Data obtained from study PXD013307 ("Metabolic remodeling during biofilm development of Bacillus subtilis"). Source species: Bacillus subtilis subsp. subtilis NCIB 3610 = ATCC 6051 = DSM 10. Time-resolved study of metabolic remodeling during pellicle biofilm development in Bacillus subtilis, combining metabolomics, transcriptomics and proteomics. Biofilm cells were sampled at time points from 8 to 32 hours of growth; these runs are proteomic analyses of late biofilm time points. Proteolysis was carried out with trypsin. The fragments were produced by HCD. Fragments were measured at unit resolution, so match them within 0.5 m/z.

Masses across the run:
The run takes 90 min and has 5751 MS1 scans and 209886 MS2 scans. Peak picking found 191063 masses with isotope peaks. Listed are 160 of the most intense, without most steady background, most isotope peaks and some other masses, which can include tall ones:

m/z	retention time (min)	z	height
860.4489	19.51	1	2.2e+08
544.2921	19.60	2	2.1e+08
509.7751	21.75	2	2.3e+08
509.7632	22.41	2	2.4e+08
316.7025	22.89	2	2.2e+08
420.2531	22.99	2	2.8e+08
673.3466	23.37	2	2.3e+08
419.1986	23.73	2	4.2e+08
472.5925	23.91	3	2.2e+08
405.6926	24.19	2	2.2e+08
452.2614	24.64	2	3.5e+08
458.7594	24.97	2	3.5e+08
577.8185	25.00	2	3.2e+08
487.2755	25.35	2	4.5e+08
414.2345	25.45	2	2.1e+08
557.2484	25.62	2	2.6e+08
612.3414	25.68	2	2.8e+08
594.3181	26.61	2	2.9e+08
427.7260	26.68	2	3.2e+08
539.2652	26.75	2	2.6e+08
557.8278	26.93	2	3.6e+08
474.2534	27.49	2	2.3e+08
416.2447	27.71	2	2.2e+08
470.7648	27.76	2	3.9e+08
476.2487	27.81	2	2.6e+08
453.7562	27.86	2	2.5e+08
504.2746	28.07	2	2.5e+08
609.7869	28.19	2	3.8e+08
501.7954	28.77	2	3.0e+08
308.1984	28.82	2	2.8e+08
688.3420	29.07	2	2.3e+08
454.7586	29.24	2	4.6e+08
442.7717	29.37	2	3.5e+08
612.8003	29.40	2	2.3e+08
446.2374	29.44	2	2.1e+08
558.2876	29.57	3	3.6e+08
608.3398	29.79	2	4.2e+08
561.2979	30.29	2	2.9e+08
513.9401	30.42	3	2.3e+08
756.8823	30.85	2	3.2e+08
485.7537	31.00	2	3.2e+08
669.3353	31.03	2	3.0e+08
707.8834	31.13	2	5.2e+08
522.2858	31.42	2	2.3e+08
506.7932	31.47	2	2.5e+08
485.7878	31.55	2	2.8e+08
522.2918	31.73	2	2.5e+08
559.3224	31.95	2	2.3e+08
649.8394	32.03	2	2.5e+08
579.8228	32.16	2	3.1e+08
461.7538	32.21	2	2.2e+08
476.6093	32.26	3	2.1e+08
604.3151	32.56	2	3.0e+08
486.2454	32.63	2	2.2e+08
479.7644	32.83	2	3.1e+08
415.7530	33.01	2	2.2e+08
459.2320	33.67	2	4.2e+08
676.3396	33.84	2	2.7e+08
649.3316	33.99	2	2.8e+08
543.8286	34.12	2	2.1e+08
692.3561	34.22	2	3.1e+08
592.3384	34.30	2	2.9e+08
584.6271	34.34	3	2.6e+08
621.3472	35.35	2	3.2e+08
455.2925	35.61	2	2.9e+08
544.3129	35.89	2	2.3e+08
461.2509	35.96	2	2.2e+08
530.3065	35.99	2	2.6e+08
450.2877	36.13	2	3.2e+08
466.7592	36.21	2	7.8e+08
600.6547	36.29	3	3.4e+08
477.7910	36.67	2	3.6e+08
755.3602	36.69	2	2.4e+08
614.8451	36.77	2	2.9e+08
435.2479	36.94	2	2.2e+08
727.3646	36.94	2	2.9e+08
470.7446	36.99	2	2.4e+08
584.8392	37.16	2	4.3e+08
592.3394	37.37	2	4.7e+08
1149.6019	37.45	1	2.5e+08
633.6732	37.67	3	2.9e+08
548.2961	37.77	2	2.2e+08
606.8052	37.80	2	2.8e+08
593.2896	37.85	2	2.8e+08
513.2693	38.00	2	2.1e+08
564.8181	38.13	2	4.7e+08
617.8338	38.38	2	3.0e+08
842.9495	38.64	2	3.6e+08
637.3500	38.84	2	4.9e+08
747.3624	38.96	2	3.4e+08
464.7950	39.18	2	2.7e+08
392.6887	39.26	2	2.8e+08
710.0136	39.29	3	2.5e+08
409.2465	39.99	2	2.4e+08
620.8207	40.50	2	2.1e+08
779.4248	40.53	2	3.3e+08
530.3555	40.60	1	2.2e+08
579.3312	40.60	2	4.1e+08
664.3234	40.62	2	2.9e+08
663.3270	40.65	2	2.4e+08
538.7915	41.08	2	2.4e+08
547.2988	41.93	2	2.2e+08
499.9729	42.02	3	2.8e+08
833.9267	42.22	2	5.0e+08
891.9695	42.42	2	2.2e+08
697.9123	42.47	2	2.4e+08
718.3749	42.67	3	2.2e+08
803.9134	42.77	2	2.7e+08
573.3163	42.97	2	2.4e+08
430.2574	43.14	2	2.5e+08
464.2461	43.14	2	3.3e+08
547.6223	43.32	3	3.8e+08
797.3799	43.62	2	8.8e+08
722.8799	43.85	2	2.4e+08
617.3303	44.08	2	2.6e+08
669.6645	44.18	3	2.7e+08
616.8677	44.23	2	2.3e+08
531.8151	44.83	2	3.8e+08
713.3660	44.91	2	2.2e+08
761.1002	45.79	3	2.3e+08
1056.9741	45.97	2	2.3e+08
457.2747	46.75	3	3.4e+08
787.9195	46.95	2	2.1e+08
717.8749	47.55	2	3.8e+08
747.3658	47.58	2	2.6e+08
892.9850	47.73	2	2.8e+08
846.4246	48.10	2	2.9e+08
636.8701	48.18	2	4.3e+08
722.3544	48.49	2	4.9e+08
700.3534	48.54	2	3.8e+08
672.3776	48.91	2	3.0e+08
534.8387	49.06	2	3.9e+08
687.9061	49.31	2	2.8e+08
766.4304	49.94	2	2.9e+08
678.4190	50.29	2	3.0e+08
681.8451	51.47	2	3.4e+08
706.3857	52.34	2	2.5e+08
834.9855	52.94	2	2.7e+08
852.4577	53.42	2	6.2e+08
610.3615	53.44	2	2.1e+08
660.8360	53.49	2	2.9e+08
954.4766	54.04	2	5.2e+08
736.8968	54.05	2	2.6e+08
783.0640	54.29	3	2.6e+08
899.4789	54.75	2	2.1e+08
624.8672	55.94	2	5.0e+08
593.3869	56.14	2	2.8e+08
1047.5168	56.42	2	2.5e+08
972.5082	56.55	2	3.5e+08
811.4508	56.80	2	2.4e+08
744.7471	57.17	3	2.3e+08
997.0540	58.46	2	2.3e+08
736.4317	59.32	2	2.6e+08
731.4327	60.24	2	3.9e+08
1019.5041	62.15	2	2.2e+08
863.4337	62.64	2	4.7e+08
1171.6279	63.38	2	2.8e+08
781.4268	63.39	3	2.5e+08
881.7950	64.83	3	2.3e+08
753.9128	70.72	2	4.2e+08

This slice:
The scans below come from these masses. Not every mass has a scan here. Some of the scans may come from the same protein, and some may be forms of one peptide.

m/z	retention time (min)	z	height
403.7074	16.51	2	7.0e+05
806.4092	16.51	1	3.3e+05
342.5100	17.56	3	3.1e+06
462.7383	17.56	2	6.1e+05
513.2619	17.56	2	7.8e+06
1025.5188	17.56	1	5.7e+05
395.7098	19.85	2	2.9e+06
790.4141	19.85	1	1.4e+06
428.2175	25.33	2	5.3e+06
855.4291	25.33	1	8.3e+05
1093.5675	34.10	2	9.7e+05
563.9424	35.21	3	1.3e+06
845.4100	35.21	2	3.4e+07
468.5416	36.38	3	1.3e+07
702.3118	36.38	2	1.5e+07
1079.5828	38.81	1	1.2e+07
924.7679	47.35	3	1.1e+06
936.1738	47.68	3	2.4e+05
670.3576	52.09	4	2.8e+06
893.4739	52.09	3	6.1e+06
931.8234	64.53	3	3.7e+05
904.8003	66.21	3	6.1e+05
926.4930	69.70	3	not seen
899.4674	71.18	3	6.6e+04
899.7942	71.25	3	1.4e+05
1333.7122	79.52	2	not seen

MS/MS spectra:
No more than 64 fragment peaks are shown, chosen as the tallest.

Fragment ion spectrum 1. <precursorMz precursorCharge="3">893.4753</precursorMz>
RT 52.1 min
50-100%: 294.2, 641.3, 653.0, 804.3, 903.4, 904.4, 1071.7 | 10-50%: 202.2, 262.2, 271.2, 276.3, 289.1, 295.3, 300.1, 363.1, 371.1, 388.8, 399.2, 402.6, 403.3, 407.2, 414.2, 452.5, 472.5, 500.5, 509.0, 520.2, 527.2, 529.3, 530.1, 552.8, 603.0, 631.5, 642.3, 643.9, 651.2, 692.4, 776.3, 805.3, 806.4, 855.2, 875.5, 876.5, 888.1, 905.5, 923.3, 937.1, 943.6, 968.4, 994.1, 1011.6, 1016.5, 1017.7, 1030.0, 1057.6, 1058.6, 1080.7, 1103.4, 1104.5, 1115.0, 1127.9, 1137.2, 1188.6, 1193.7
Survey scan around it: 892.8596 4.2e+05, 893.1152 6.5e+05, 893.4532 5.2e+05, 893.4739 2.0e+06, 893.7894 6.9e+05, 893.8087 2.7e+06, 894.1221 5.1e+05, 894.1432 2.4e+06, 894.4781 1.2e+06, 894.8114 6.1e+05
Leading candidate: RQELNYVLSNSLGFGGHNATLIFK
How sure: very strong, 99%
Peak labels:
294.2	y2
407.2	y3
520.2	y4
692.4	y6
806.4	y7
943.6	y8
1057.6	y10
529.3	y10++
603.0	y11++
631.5	y12++
414.2	b3
527.2	b4
641.3	b5
804.3	b6
402.6	b6++
903.4	b7
452.5	b7++
1016.5	b8
509.0	b8++
1103.4	b9
552.8	b9++
653.0	b11++
937.1	b17++
994.1	b18++
1188.6	y22-H2O++
875.5	a7
642.3	b5 13C
805.3	b6 13C
904.4	b7 13C
1058.6	y10 13C
1104.5	b9 13C

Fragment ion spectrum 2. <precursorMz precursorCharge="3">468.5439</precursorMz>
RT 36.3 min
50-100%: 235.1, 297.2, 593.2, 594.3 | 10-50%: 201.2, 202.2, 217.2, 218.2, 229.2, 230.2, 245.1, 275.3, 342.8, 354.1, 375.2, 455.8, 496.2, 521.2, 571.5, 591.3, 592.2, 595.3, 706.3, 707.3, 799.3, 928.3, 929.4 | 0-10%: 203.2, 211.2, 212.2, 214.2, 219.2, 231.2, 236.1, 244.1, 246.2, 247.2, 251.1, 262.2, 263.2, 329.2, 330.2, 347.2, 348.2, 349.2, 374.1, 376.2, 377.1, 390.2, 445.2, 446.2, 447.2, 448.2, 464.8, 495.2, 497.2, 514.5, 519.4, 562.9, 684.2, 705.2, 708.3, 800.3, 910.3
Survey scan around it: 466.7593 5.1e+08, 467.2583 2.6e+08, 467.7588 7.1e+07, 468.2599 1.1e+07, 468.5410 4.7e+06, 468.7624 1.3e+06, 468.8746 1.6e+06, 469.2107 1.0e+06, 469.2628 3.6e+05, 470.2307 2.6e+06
Leading candidate: DFNVEDYMDKK
How sure: very strong, 99%
Peak labels:
275.3	y2
390.2	y3
521.2	y4
684.2	y5
342.8	y5++
799.3	y6
928.3	y7
464.8	y7++
514.5	y8++
571.5	y9++
263.2	b2
245.1	b2-H2O
235.1	a2
800.3	y6 13C
929.4	y7 13C

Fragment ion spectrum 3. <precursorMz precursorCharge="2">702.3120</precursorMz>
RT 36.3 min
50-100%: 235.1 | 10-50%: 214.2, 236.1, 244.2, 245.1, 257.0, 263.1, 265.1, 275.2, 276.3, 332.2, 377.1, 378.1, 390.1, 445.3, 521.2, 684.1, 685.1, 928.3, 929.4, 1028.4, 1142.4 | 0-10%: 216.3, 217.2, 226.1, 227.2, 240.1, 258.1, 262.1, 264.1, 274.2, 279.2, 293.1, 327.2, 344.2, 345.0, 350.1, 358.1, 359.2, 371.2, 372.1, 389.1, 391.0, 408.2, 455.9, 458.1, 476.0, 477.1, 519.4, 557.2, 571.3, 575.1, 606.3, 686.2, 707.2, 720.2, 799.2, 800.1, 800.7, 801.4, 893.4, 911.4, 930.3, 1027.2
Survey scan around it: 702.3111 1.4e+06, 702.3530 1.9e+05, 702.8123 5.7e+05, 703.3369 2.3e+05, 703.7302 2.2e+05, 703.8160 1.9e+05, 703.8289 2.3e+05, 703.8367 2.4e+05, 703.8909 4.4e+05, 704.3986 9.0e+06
The same neutral mass as scan 2, at another charge and at about the same time. The peaks in common include scan 2's b2, y2, y3, y4, y5, y6, y7 and y9++.
Leading candidate: DFNVEDYMDKK
How sure: very strong, 99%
Peak labels:
275.2	y2
390.1	y3
521.2	y4
684.1	y5
799.2	y6
928.3	y7
1027.2	y8
571.3	y9++
263.1	b2
377.1	b3
476.0	b4
720.2	b6
257.0	y2-H2O
372.1	y3-H2O
911.4	y7-NH3
245.1	b2-H2O
458.1	b4-H2O
235.1	a2

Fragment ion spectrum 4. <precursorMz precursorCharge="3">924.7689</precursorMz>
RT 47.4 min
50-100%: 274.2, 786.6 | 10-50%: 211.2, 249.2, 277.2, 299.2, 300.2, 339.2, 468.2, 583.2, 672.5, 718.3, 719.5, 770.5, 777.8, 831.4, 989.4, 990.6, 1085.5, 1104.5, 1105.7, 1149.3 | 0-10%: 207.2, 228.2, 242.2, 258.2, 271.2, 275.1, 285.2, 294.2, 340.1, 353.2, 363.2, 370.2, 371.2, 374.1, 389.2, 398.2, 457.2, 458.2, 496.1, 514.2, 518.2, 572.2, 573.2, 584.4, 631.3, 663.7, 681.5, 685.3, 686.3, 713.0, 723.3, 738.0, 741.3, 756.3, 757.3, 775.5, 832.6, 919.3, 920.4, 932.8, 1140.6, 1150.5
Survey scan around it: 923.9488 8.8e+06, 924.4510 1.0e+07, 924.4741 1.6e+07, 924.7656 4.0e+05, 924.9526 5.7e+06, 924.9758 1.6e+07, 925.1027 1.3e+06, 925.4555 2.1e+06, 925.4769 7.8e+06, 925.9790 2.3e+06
Leading candidate: none found

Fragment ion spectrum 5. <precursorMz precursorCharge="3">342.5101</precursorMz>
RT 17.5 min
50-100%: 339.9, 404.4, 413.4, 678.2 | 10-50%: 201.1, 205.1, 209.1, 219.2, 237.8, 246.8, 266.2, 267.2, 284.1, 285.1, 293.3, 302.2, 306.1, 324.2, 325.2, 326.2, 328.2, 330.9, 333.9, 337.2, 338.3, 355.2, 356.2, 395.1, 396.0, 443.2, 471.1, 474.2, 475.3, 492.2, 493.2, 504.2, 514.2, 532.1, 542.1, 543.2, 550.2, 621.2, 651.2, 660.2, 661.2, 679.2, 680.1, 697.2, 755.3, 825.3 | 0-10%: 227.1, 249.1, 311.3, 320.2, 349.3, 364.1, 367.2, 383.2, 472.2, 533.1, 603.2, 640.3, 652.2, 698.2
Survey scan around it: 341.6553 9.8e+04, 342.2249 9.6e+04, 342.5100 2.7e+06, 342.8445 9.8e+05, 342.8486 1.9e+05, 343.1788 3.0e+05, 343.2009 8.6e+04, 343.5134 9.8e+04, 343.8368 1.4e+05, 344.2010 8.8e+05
Leading candidate: TVFGEHAHK
How sure: very strong, 99%
Peak labels:
284.1	y2
355.2	y3
492.2	y4
246.8	y4++
311.3	y5++
678.2	y6
339.9	y6++
825.3	y7
413.4	y7++
201.1	b2
266.2	y2-H2O
337.2	y3-H2O
320.2	a3
356.2	y3 13C
493.2	y4 13C
679.2	y6 13C

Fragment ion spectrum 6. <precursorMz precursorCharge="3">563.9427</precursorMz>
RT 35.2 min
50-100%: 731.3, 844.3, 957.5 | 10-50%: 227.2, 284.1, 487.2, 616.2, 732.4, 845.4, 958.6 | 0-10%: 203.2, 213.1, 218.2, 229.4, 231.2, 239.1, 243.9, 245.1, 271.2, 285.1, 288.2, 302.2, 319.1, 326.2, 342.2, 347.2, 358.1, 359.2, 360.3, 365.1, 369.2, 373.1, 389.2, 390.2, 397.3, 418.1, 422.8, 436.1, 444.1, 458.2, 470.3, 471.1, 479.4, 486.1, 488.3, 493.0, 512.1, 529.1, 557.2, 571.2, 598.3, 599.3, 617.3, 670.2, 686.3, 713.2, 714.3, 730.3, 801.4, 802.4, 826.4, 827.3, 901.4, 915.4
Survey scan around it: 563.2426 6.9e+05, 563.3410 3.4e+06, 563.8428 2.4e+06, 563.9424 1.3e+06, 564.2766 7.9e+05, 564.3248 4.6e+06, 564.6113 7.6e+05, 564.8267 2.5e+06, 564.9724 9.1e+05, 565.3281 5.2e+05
Leading candidate: GDADVMVTGGTEAPLTR
How sure: very strong, 99%
Peak labels:
486.1	y4
557.2	y5
844.3	y8
422.8	y8++
243.9	b3
359.2	b4
360.3	b4 13C
845.4	y8 13C

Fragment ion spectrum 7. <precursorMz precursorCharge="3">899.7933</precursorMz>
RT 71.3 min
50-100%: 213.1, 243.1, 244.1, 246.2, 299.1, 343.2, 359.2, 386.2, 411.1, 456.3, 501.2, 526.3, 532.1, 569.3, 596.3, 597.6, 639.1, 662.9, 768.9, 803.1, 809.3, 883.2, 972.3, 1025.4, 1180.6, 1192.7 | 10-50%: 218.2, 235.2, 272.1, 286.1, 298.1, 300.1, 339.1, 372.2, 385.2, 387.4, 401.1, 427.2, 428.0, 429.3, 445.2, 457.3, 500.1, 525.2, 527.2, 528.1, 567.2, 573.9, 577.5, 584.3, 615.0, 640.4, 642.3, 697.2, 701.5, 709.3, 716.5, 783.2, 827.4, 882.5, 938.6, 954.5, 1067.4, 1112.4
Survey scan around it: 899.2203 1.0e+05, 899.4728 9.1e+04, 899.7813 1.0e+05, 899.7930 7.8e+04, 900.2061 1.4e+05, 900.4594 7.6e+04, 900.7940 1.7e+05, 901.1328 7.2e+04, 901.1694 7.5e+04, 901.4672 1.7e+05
Leading candidate: NR(+0.98)DGFVMGEGAGIIVLEELEHALAR
How sure: strong, 90%
Peak labels:
246.2	y2
567.2	y5
809.3	y7
938.6	y8
1067.4	y9
1180.6	y10
272.1	b2
359.2	y3 or a3

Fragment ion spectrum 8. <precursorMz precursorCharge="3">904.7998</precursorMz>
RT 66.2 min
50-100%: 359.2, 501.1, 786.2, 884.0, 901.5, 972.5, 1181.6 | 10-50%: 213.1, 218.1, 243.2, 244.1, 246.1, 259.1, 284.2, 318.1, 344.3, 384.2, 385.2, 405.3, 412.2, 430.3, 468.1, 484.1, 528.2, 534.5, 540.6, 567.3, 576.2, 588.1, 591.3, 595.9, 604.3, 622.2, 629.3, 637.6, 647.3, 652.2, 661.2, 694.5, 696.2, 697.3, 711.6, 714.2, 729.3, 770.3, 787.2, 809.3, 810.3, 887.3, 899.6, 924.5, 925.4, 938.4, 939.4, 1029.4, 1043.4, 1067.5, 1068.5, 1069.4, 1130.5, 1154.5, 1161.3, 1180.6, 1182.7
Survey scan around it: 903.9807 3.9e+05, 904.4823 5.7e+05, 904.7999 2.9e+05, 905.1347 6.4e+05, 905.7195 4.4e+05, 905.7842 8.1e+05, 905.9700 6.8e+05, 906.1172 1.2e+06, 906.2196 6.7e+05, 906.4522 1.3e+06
Compared with scan 7, the neutral mass is about 15.02 Da heavier. Shared peaks include scan 7's y2, y5, y8, y9 and y10.
Leading candidate: NRDGFVM(+15.99)GEGAGIIVLEELEHALAR
How sure: very strong, 99%
Peak labels:
246.1	y2
359.2	y3
430.3	y4
567.3	y5
284.2	y5++
696.2	y6
405.3	y7++
938.4	y8
1067.5	y9
534.5	y9++
1180.6	y10
576.2	b11++
604.3	b12++
661.2	b13++
412.2	y4-H2O
243.2	a2
652.2	b13-NH3++ or b13-H2O++

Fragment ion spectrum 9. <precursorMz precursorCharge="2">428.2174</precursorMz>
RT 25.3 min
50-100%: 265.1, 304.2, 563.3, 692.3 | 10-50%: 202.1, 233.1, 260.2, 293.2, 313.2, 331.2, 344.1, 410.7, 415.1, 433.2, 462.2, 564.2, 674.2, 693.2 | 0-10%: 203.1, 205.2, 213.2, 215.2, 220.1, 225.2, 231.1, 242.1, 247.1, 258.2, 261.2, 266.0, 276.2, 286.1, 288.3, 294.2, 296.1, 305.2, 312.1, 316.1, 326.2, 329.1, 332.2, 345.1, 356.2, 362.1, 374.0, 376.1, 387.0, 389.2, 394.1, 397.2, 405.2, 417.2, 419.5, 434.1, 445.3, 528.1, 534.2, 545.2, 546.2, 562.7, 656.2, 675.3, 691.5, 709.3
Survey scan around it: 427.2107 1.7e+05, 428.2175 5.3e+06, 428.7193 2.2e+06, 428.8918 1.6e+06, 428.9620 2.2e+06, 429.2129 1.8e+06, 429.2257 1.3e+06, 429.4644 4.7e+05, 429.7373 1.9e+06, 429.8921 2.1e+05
Leading candidate: YETMAIK
How sure: very strong, 99%
Peak labels:
260.2	y2
331.2	y3
462.2	y4
563.3	y5
692.3	y6
293.2	b2
394.1	b3
709.3	b6
242.1	y2-H2O
313.2	y3-H2O
546.2	y5-NH3
376.1	b3-H2O
265.1	a2
419.5	precursor-H2O++
564.2	y5 13C
693.2	y6 13C

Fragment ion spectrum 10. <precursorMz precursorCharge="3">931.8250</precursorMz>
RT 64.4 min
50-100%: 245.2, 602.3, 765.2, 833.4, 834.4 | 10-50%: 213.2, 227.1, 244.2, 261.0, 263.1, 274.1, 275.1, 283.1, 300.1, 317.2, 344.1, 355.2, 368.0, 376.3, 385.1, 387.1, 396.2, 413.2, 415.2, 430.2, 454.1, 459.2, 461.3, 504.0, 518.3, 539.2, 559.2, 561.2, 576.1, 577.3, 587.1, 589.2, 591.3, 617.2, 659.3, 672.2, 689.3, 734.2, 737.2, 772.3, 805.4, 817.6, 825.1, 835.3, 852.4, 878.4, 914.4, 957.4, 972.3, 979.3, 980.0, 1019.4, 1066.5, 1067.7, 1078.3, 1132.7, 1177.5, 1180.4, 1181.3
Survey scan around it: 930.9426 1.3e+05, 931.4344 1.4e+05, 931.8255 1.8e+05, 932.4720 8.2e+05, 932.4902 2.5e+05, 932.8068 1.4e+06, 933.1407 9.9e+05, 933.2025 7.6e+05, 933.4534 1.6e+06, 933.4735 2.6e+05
Leading candidate: RVSPFFVPM(+15.99)MIPDMATGQISIALGAK
How sure: moderate, 65%
Competing matches: RVSPFFVPMM(+15.99)IPDMATGQISIALGAK, very weak, 20%
These differ only in where the modification sits.
Peak labels (first sequence):
459.2	y5
659.3	y7
772.3	y8
957.4	y10
737.2	y15++
1177.5	y22++
368.0	b6++
539.2	b9++
833.4	b7 or b14++

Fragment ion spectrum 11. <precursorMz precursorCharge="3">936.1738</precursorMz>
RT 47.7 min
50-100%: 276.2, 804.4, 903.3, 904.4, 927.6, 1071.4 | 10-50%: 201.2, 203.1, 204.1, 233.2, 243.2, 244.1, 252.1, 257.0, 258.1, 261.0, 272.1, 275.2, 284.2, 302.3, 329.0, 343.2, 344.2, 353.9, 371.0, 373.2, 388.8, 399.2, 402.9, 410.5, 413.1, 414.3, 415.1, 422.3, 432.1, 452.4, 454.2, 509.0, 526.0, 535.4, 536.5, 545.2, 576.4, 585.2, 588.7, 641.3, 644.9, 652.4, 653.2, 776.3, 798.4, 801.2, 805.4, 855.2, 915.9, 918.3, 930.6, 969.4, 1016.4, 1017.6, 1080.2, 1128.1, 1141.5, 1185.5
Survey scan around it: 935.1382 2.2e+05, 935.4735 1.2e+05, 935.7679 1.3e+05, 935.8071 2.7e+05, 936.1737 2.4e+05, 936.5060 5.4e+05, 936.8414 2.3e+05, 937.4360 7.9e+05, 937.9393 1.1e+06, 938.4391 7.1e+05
Compared with scan 1, the neutral mass is about 128.10 Da heavier. The peaks in common include that scan's b5, b6, b6++, b7, b7++ and b8. Shifted by that mass: that scan's y2 to 422.3 (y3 here), y3 to 535.4 (y4 here), y10 to 1185.5 (y11 here).
Leading candidate: RQELNYVLSNSLGFGGHNATLIFKK
How sure: very strong, 99%
Peak labels:
275.2	y2
422.3	y3
535.4	y4
1185.5	y11
641.3	b5
804.4	b6
402.9	b6++
903.3	b7
452.4	b7++
1016.4	b8
1080.2	b20++
257.0	a2 or y2-H2O
509.0	b8++ or b4-H2O
805.4	b6 13C
1017.6	b8 13C

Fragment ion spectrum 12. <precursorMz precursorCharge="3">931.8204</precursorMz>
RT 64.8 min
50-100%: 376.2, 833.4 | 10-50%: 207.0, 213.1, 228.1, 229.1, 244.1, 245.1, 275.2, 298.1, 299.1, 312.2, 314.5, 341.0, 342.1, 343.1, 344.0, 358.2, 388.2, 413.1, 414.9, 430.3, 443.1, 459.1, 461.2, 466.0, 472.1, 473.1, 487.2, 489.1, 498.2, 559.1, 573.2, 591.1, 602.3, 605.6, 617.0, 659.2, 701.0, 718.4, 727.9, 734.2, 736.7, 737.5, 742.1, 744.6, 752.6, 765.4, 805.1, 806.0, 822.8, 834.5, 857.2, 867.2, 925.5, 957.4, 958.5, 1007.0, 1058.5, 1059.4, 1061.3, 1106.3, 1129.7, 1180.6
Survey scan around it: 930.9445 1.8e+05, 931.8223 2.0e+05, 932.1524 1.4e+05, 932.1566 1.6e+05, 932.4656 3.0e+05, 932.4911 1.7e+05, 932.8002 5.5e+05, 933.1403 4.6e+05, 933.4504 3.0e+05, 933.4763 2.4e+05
Leading candidate: RVSPFFVPMM(+15.99)IPDMATGQISIALGAK
How sure: weak, 60%
Competing matches: RVSPFFVPMMIPDM(+15.99)ATGQISIALGAK, very weak, 20%; RVSPFFVPM(+15.99)MIPDMATGQISIALGAK, very weak, 20%
These differ only in where the modification sits.
Peak labels (first sequence):
275.2	y3
388.2	y4
459.1	y5
659.2	y7
957.4	y10
1058.5	y11
736.7	y15++
343.1	b3
734.2	b6
833.4	b7
228.1	a2
834.5	b7 13C
958.5	y10 13C

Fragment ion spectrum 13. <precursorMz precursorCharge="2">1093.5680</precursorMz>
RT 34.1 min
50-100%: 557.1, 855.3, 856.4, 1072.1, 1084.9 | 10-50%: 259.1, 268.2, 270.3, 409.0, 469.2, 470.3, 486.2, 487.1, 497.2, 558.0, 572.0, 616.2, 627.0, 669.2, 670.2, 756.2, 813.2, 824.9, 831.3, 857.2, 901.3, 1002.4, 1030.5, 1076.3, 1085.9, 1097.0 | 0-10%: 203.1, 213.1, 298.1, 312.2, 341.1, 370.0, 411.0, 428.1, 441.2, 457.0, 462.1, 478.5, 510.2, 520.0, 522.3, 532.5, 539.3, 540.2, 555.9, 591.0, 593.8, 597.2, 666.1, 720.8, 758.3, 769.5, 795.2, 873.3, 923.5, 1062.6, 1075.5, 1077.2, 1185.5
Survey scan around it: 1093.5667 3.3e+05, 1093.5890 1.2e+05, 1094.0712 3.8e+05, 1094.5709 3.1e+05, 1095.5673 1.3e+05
Compared with scan 6, the neutral mass is about 496.32 Da heavier. Shared peaks include that scan's y4 and y5. Moved by the same mass: that scan's b4 to 855.3 (b8 here).
Leading candidate: VIQRGDADVMVTGGTEAPLTR
How sure: very strong, 99%
Peak labels:
486.2	y4
557.1	y5
901.3	y9
1002.4	y10
666.1	y13++
923.5	y18++
213.1	b2
341.1	b3
497.2	b4
669.2	b6
855.3	b8
259.1	y2-NH3
539.3	y5-H2O
469.2	a4
558.0	y5 13C
856.4	b8 13C

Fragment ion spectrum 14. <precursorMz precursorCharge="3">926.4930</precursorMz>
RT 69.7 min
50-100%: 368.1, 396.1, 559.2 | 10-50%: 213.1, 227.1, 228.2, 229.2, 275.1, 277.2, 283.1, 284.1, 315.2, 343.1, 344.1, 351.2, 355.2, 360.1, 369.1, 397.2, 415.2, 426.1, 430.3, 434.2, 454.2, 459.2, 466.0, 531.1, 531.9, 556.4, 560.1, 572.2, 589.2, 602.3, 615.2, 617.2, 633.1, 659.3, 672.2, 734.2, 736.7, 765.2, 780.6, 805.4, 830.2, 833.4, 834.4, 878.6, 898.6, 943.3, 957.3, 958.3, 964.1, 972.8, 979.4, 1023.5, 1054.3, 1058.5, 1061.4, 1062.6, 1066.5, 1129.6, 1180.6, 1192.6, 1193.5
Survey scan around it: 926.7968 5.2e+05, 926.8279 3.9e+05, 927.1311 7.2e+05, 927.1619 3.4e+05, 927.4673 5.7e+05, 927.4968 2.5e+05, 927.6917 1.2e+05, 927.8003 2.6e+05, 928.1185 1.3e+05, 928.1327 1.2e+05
Leading candidate: RVSPFFVPMMIPDMATGQISIALGAK
How sure: very strong, 99%
Peak labels:
275.1	y3
459.2	y5
572.2	y6
659.3	y7
1058.5	y11
1129.6	y12
736.7	y15++
972.8	y19++
343.1	b3
734.2	b6
368.1	b6++
833.4	b7
466.0	b8++
1061.4	b9
1192.6	b10
315.2	a3
834.4	b7 13C

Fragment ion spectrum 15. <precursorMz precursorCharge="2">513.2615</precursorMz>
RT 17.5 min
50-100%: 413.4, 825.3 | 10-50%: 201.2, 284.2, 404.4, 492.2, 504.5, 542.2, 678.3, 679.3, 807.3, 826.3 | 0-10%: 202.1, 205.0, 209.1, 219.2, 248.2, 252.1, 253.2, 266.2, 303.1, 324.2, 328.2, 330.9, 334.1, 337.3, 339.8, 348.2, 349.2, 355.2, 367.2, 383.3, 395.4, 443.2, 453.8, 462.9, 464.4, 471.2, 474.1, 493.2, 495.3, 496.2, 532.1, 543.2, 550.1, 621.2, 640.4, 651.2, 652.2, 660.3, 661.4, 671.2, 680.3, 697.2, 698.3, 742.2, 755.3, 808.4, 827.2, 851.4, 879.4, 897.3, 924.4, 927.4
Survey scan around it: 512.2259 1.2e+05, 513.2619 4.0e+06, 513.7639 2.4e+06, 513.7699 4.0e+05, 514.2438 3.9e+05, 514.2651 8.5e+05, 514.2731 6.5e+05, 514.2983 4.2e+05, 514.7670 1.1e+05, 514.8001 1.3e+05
The same neutral mass as scan 5, in a different charge state and at about the same time. Recurring here: scan 5's b2, y2, y3, y4, y6, y7 and y7++.
Leading candidate: TVFGEHAHK
How sure: very strong, 99%
Peak labels:
284.2	y2
355.2	y3
492.2	y4
621.2	y5
678.3	y6
825.3	y7
413.4	y7++
462.9	y8++
201.2	b2
348.2	b3
742.2	b7
879.4	b8
266.2	y2-H2O
660.3	y6-H2O
807.3	y7-H2O
404.4	y7-H2O++
504.5	precursor-H2O++
493.2	y4 13C
808.4	y7-H2O 13C
826.3	y7 13C

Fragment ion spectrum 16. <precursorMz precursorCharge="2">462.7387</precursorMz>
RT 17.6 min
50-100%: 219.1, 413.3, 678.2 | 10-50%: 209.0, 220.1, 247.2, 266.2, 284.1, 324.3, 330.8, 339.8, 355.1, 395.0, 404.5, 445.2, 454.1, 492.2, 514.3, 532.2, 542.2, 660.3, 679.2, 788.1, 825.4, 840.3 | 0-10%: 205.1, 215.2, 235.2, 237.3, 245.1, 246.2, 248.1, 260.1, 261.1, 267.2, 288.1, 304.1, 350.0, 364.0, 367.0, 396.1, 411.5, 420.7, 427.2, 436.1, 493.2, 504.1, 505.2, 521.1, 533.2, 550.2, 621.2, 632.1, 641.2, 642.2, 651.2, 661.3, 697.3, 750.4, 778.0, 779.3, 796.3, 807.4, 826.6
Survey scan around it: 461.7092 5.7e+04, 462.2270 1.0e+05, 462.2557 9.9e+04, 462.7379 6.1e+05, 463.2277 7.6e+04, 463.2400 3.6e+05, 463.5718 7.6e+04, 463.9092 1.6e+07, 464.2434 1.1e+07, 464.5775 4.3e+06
Against scan 15, the neutral mass is about 101.05 Da lighter. The two peak together, so the shorter may have broken off the longer in the ion source. Recurring here: scan 15's y2, y3, y4, y5, y6, y7 and y7++. Shifted by that mass: scan 15's b3 to 247.2 (b2 here), b7 to 641.2 (b6 here).
Leading candidate: VFGEHAHK
How sure: very strong, 99%
Peak labels:
284.1	y2
355.1	y3
492.2	y4
621.2	y5
678.2	y6
339.8	y6++
825.4	y7
413.3	y7++
247.2	b2
304.1	b3
641.2	b6
266.2	y2-H2O
660.3	y6-H2O
330.8	y6-H2O++
807.4	y7-H2O
219.1	a2
542.2	a5
750.4	a7
454.1	precursor-H2O++
493.2	y4 13C
679.2	y6 13C

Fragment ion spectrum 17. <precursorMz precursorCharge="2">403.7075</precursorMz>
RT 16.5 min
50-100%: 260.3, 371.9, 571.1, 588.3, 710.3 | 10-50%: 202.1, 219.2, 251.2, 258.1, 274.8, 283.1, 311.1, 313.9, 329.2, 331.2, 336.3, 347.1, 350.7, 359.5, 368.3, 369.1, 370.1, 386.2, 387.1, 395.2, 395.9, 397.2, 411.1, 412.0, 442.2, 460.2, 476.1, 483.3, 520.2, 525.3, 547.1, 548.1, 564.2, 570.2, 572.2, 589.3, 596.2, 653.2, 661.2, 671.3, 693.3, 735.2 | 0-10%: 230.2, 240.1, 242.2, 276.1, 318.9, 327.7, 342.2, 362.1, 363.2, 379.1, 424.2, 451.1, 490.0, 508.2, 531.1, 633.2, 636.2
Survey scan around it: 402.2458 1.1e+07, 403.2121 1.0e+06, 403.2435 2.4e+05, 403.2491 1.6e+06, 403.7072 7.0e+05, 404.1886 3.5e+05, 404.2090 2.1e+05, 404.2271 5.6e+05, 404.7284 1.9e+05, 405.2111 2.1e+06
Leading candidate: AM(+15.99)QEAIK
How sure: very strong, 98%
Peak labels:
260.3	y2
331.2	y3
460.2	y4
588.3	y5
735.2	y6
368.3	y6++
219.2	b2
347.1	b3
476.1	b4
547.1	b5
242.2	y2-H2O
329.2	b3-H2O
589.3	y5 13C

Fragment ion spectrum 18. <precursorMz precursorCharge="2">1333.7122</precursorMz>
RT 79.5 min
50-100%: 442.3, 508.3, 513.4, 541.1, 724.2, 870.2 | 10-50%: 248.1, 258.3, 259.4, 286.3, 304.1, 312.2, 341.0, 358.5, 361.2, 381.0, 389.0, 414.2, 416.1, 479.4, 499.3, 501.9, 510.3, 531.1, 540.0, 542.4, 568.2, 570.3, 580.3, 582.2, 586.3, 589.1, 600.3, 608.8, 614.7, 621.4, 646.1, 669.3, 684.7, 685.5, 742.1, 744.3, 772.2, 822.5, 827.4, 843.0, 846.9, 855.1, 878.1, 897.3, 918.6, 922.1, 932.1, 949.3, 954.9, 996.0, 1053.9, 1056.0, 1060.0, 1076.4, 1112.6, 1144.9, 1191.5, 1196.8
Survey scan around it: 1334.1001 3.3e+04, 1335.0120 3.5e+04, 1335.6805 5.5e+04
Leading candidate: VGVWVGSGIGGLETLESQFEIFLTK
How sure: very strong, 99%
Peak labels:
248.1	y2
361.2	y3
508.3	y4
621.4	y5
897.3	y7
1112.6	y9
878.1	y15++
442.3	b4
541.1	b5
742.1	b8
580.3	b6-H2O
724.2	b8-H2O
414.2	a4
570.3	a6
827.4	a9

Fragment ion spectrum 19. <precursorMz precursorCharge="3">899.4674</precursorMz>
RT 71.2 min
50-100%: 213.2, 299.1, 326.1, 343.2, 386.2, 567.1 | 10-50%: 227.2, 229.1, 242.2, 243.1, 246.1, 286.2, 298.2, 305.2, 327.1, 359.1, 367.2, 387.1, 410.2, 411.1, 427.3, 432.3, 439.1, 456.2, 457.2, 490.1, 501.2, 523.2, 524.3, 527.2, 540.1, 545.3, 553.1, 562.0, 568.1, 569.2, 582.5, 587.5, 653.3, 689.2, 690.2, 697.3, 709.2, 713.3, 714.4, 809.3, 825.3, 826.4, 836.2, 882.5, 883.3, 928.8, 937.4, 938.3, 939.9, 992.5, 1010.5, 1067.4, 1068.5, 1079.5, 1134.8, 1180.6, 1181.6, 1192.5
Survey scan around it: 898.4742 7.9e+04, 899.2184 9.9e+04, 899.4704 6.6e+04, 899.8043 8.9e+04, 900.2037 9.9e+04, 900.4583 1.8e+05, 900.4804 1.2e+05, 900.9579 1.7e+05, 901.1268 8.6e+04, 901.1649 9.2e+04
Relative to scan 7, this peptide measures about 0.98 Da lighter. Shared peaks include scan 7's y2, y5, y7, y9 and y10.
Leading candidate: NRDGFVMGEGAGIIVLEELEHALAR
How sure: very strong, 99%
Peak labels:
246.1	y2
359.1	y3
567.1	y5
809.3	y7
1067.4	y9
1180.6	y10
697.3	y12++
545.3	y15+++
386.2	b3
689.2	b6
439.1	b8++
709.2	b14++
229.1	y2-NH3

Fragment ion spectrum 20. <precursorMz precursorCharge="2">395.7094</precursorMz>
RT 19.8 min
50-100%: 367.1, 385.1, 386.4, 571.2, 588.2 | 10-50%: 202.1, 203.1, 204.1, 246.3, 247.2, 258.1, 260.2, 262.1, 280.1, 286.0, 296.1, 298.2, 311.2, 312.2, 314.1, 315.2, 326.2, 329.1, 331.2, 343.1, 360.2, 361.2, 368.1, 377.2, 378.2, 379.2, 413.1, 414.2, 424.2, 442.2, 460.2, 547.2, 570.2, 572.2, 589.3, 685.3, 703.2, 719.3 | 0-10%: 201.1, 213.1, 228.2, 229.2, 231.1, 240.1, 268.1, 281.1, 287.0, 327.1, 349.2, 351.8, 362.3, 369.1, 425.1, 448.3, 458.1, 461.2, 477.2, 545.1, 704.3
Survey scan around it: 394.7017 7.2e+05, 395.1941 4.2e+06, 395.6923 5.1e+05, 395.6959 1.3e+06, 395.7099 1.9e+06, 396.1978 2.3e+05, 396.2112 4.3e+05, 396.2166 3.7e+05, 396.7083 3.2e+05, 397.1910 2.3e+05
Against scan 17, the neutral mass is about 16.00 Da lighter. The peaks in common include scan 17's y2 and y5. Moved by the same mass, divided by the ion's charge: scan 17's b2 to 203.1, y6 to 719.3, y6++ to 360.2.
Leading candidate: AMQEAIK
How sure: strong, 95%
Peak labels:
260.2	y2
588.2	y5
719.3	y6
360.2	y6++
203.1	b2
331.2	y3 or b3
442.2	b4-H2O or y4-H2O
460.2	y4 or b4
386.4	precursor-H2O++
589.3	y5 13C

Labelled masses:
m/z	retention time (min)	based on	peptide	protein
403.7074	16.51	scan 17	AM(+15.99)QEAIK	fabF
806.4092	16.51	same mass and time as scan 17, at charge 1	AM(+15.99)QEAIK	fabF
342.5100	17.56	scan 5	TVFGEHAHK	fabF
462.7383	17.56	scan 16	VFGEHAHK	fabF
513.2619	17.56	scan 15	TVFGEHAHK	fabF
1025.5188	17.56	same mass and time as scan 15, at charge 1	TVFGEHAHK	fabF
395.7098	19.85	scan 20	AMQEAIK	fabF
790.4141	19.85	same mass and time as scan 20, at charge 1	AMQEAIK	fabF
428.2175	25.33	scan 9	YETMAIK	fabF
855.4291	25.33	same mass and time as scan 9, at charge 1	YETMAIK	fabF
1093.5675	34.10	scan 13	VIQRGDADVMVTGGTEAPLTR	fabF
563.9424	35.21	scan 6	GDADVMVTGGTEAPLTR	fabF
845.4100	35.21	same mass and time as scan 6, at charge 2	GDADVMVTGGTEAPLTR	fabF
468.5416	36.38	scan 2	DFNVEDYMDKK	fabF
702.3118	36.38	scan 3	DFNVEDYMDKK	fabF
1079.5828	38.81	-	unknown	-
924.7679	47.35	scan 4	unknown	-
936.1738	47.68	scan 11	RQELNYVLSNSLGFGGHNATLIFKK	fabF
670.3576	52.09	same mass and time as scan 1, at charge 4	RQELNYVLSNSLGFGGHNATLIFK	fabF
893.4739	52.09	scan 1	RQELNYVLSNSLGFGGHNATLIFK	fabF
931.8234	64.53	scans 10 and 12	RVSPFFVPM(+15.99)MIPDMATGQISIALGAK (site uncertain)	fabF
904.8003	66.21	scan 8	NRDGFVM(+15.99)GEGAGIIVLEELEHALAR	fabF
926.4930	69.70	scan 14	RVSPFFVPMMIPDMATGQISIALGAK	fabF
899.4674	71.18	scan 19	NRDGFVMGEGAGIIVLEELEHALAR	fabF
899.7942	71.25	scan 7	NR(+0.98)DGFVMGEGAGIIVLEELEHALAR	fabF
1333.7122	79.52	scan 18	VGVWVGSGIGGLETLESQFEIFLTK	fabF

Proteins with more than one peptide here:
- Scans 1, 2, 3, 5, 6, 7, 8, 9, 10, 11, 12, 13, 14, 15, 16, 17, 18, 19 and 20: 12 peptides of 3-oxoacyl-[acyl-carrier-protein] synthase 2 (fabF, O34340). These scans cover residues 56-66, 101-125, 129-154, 177-197, 225-249, 282-288, 313-328 and 386-410 of its 413 residues.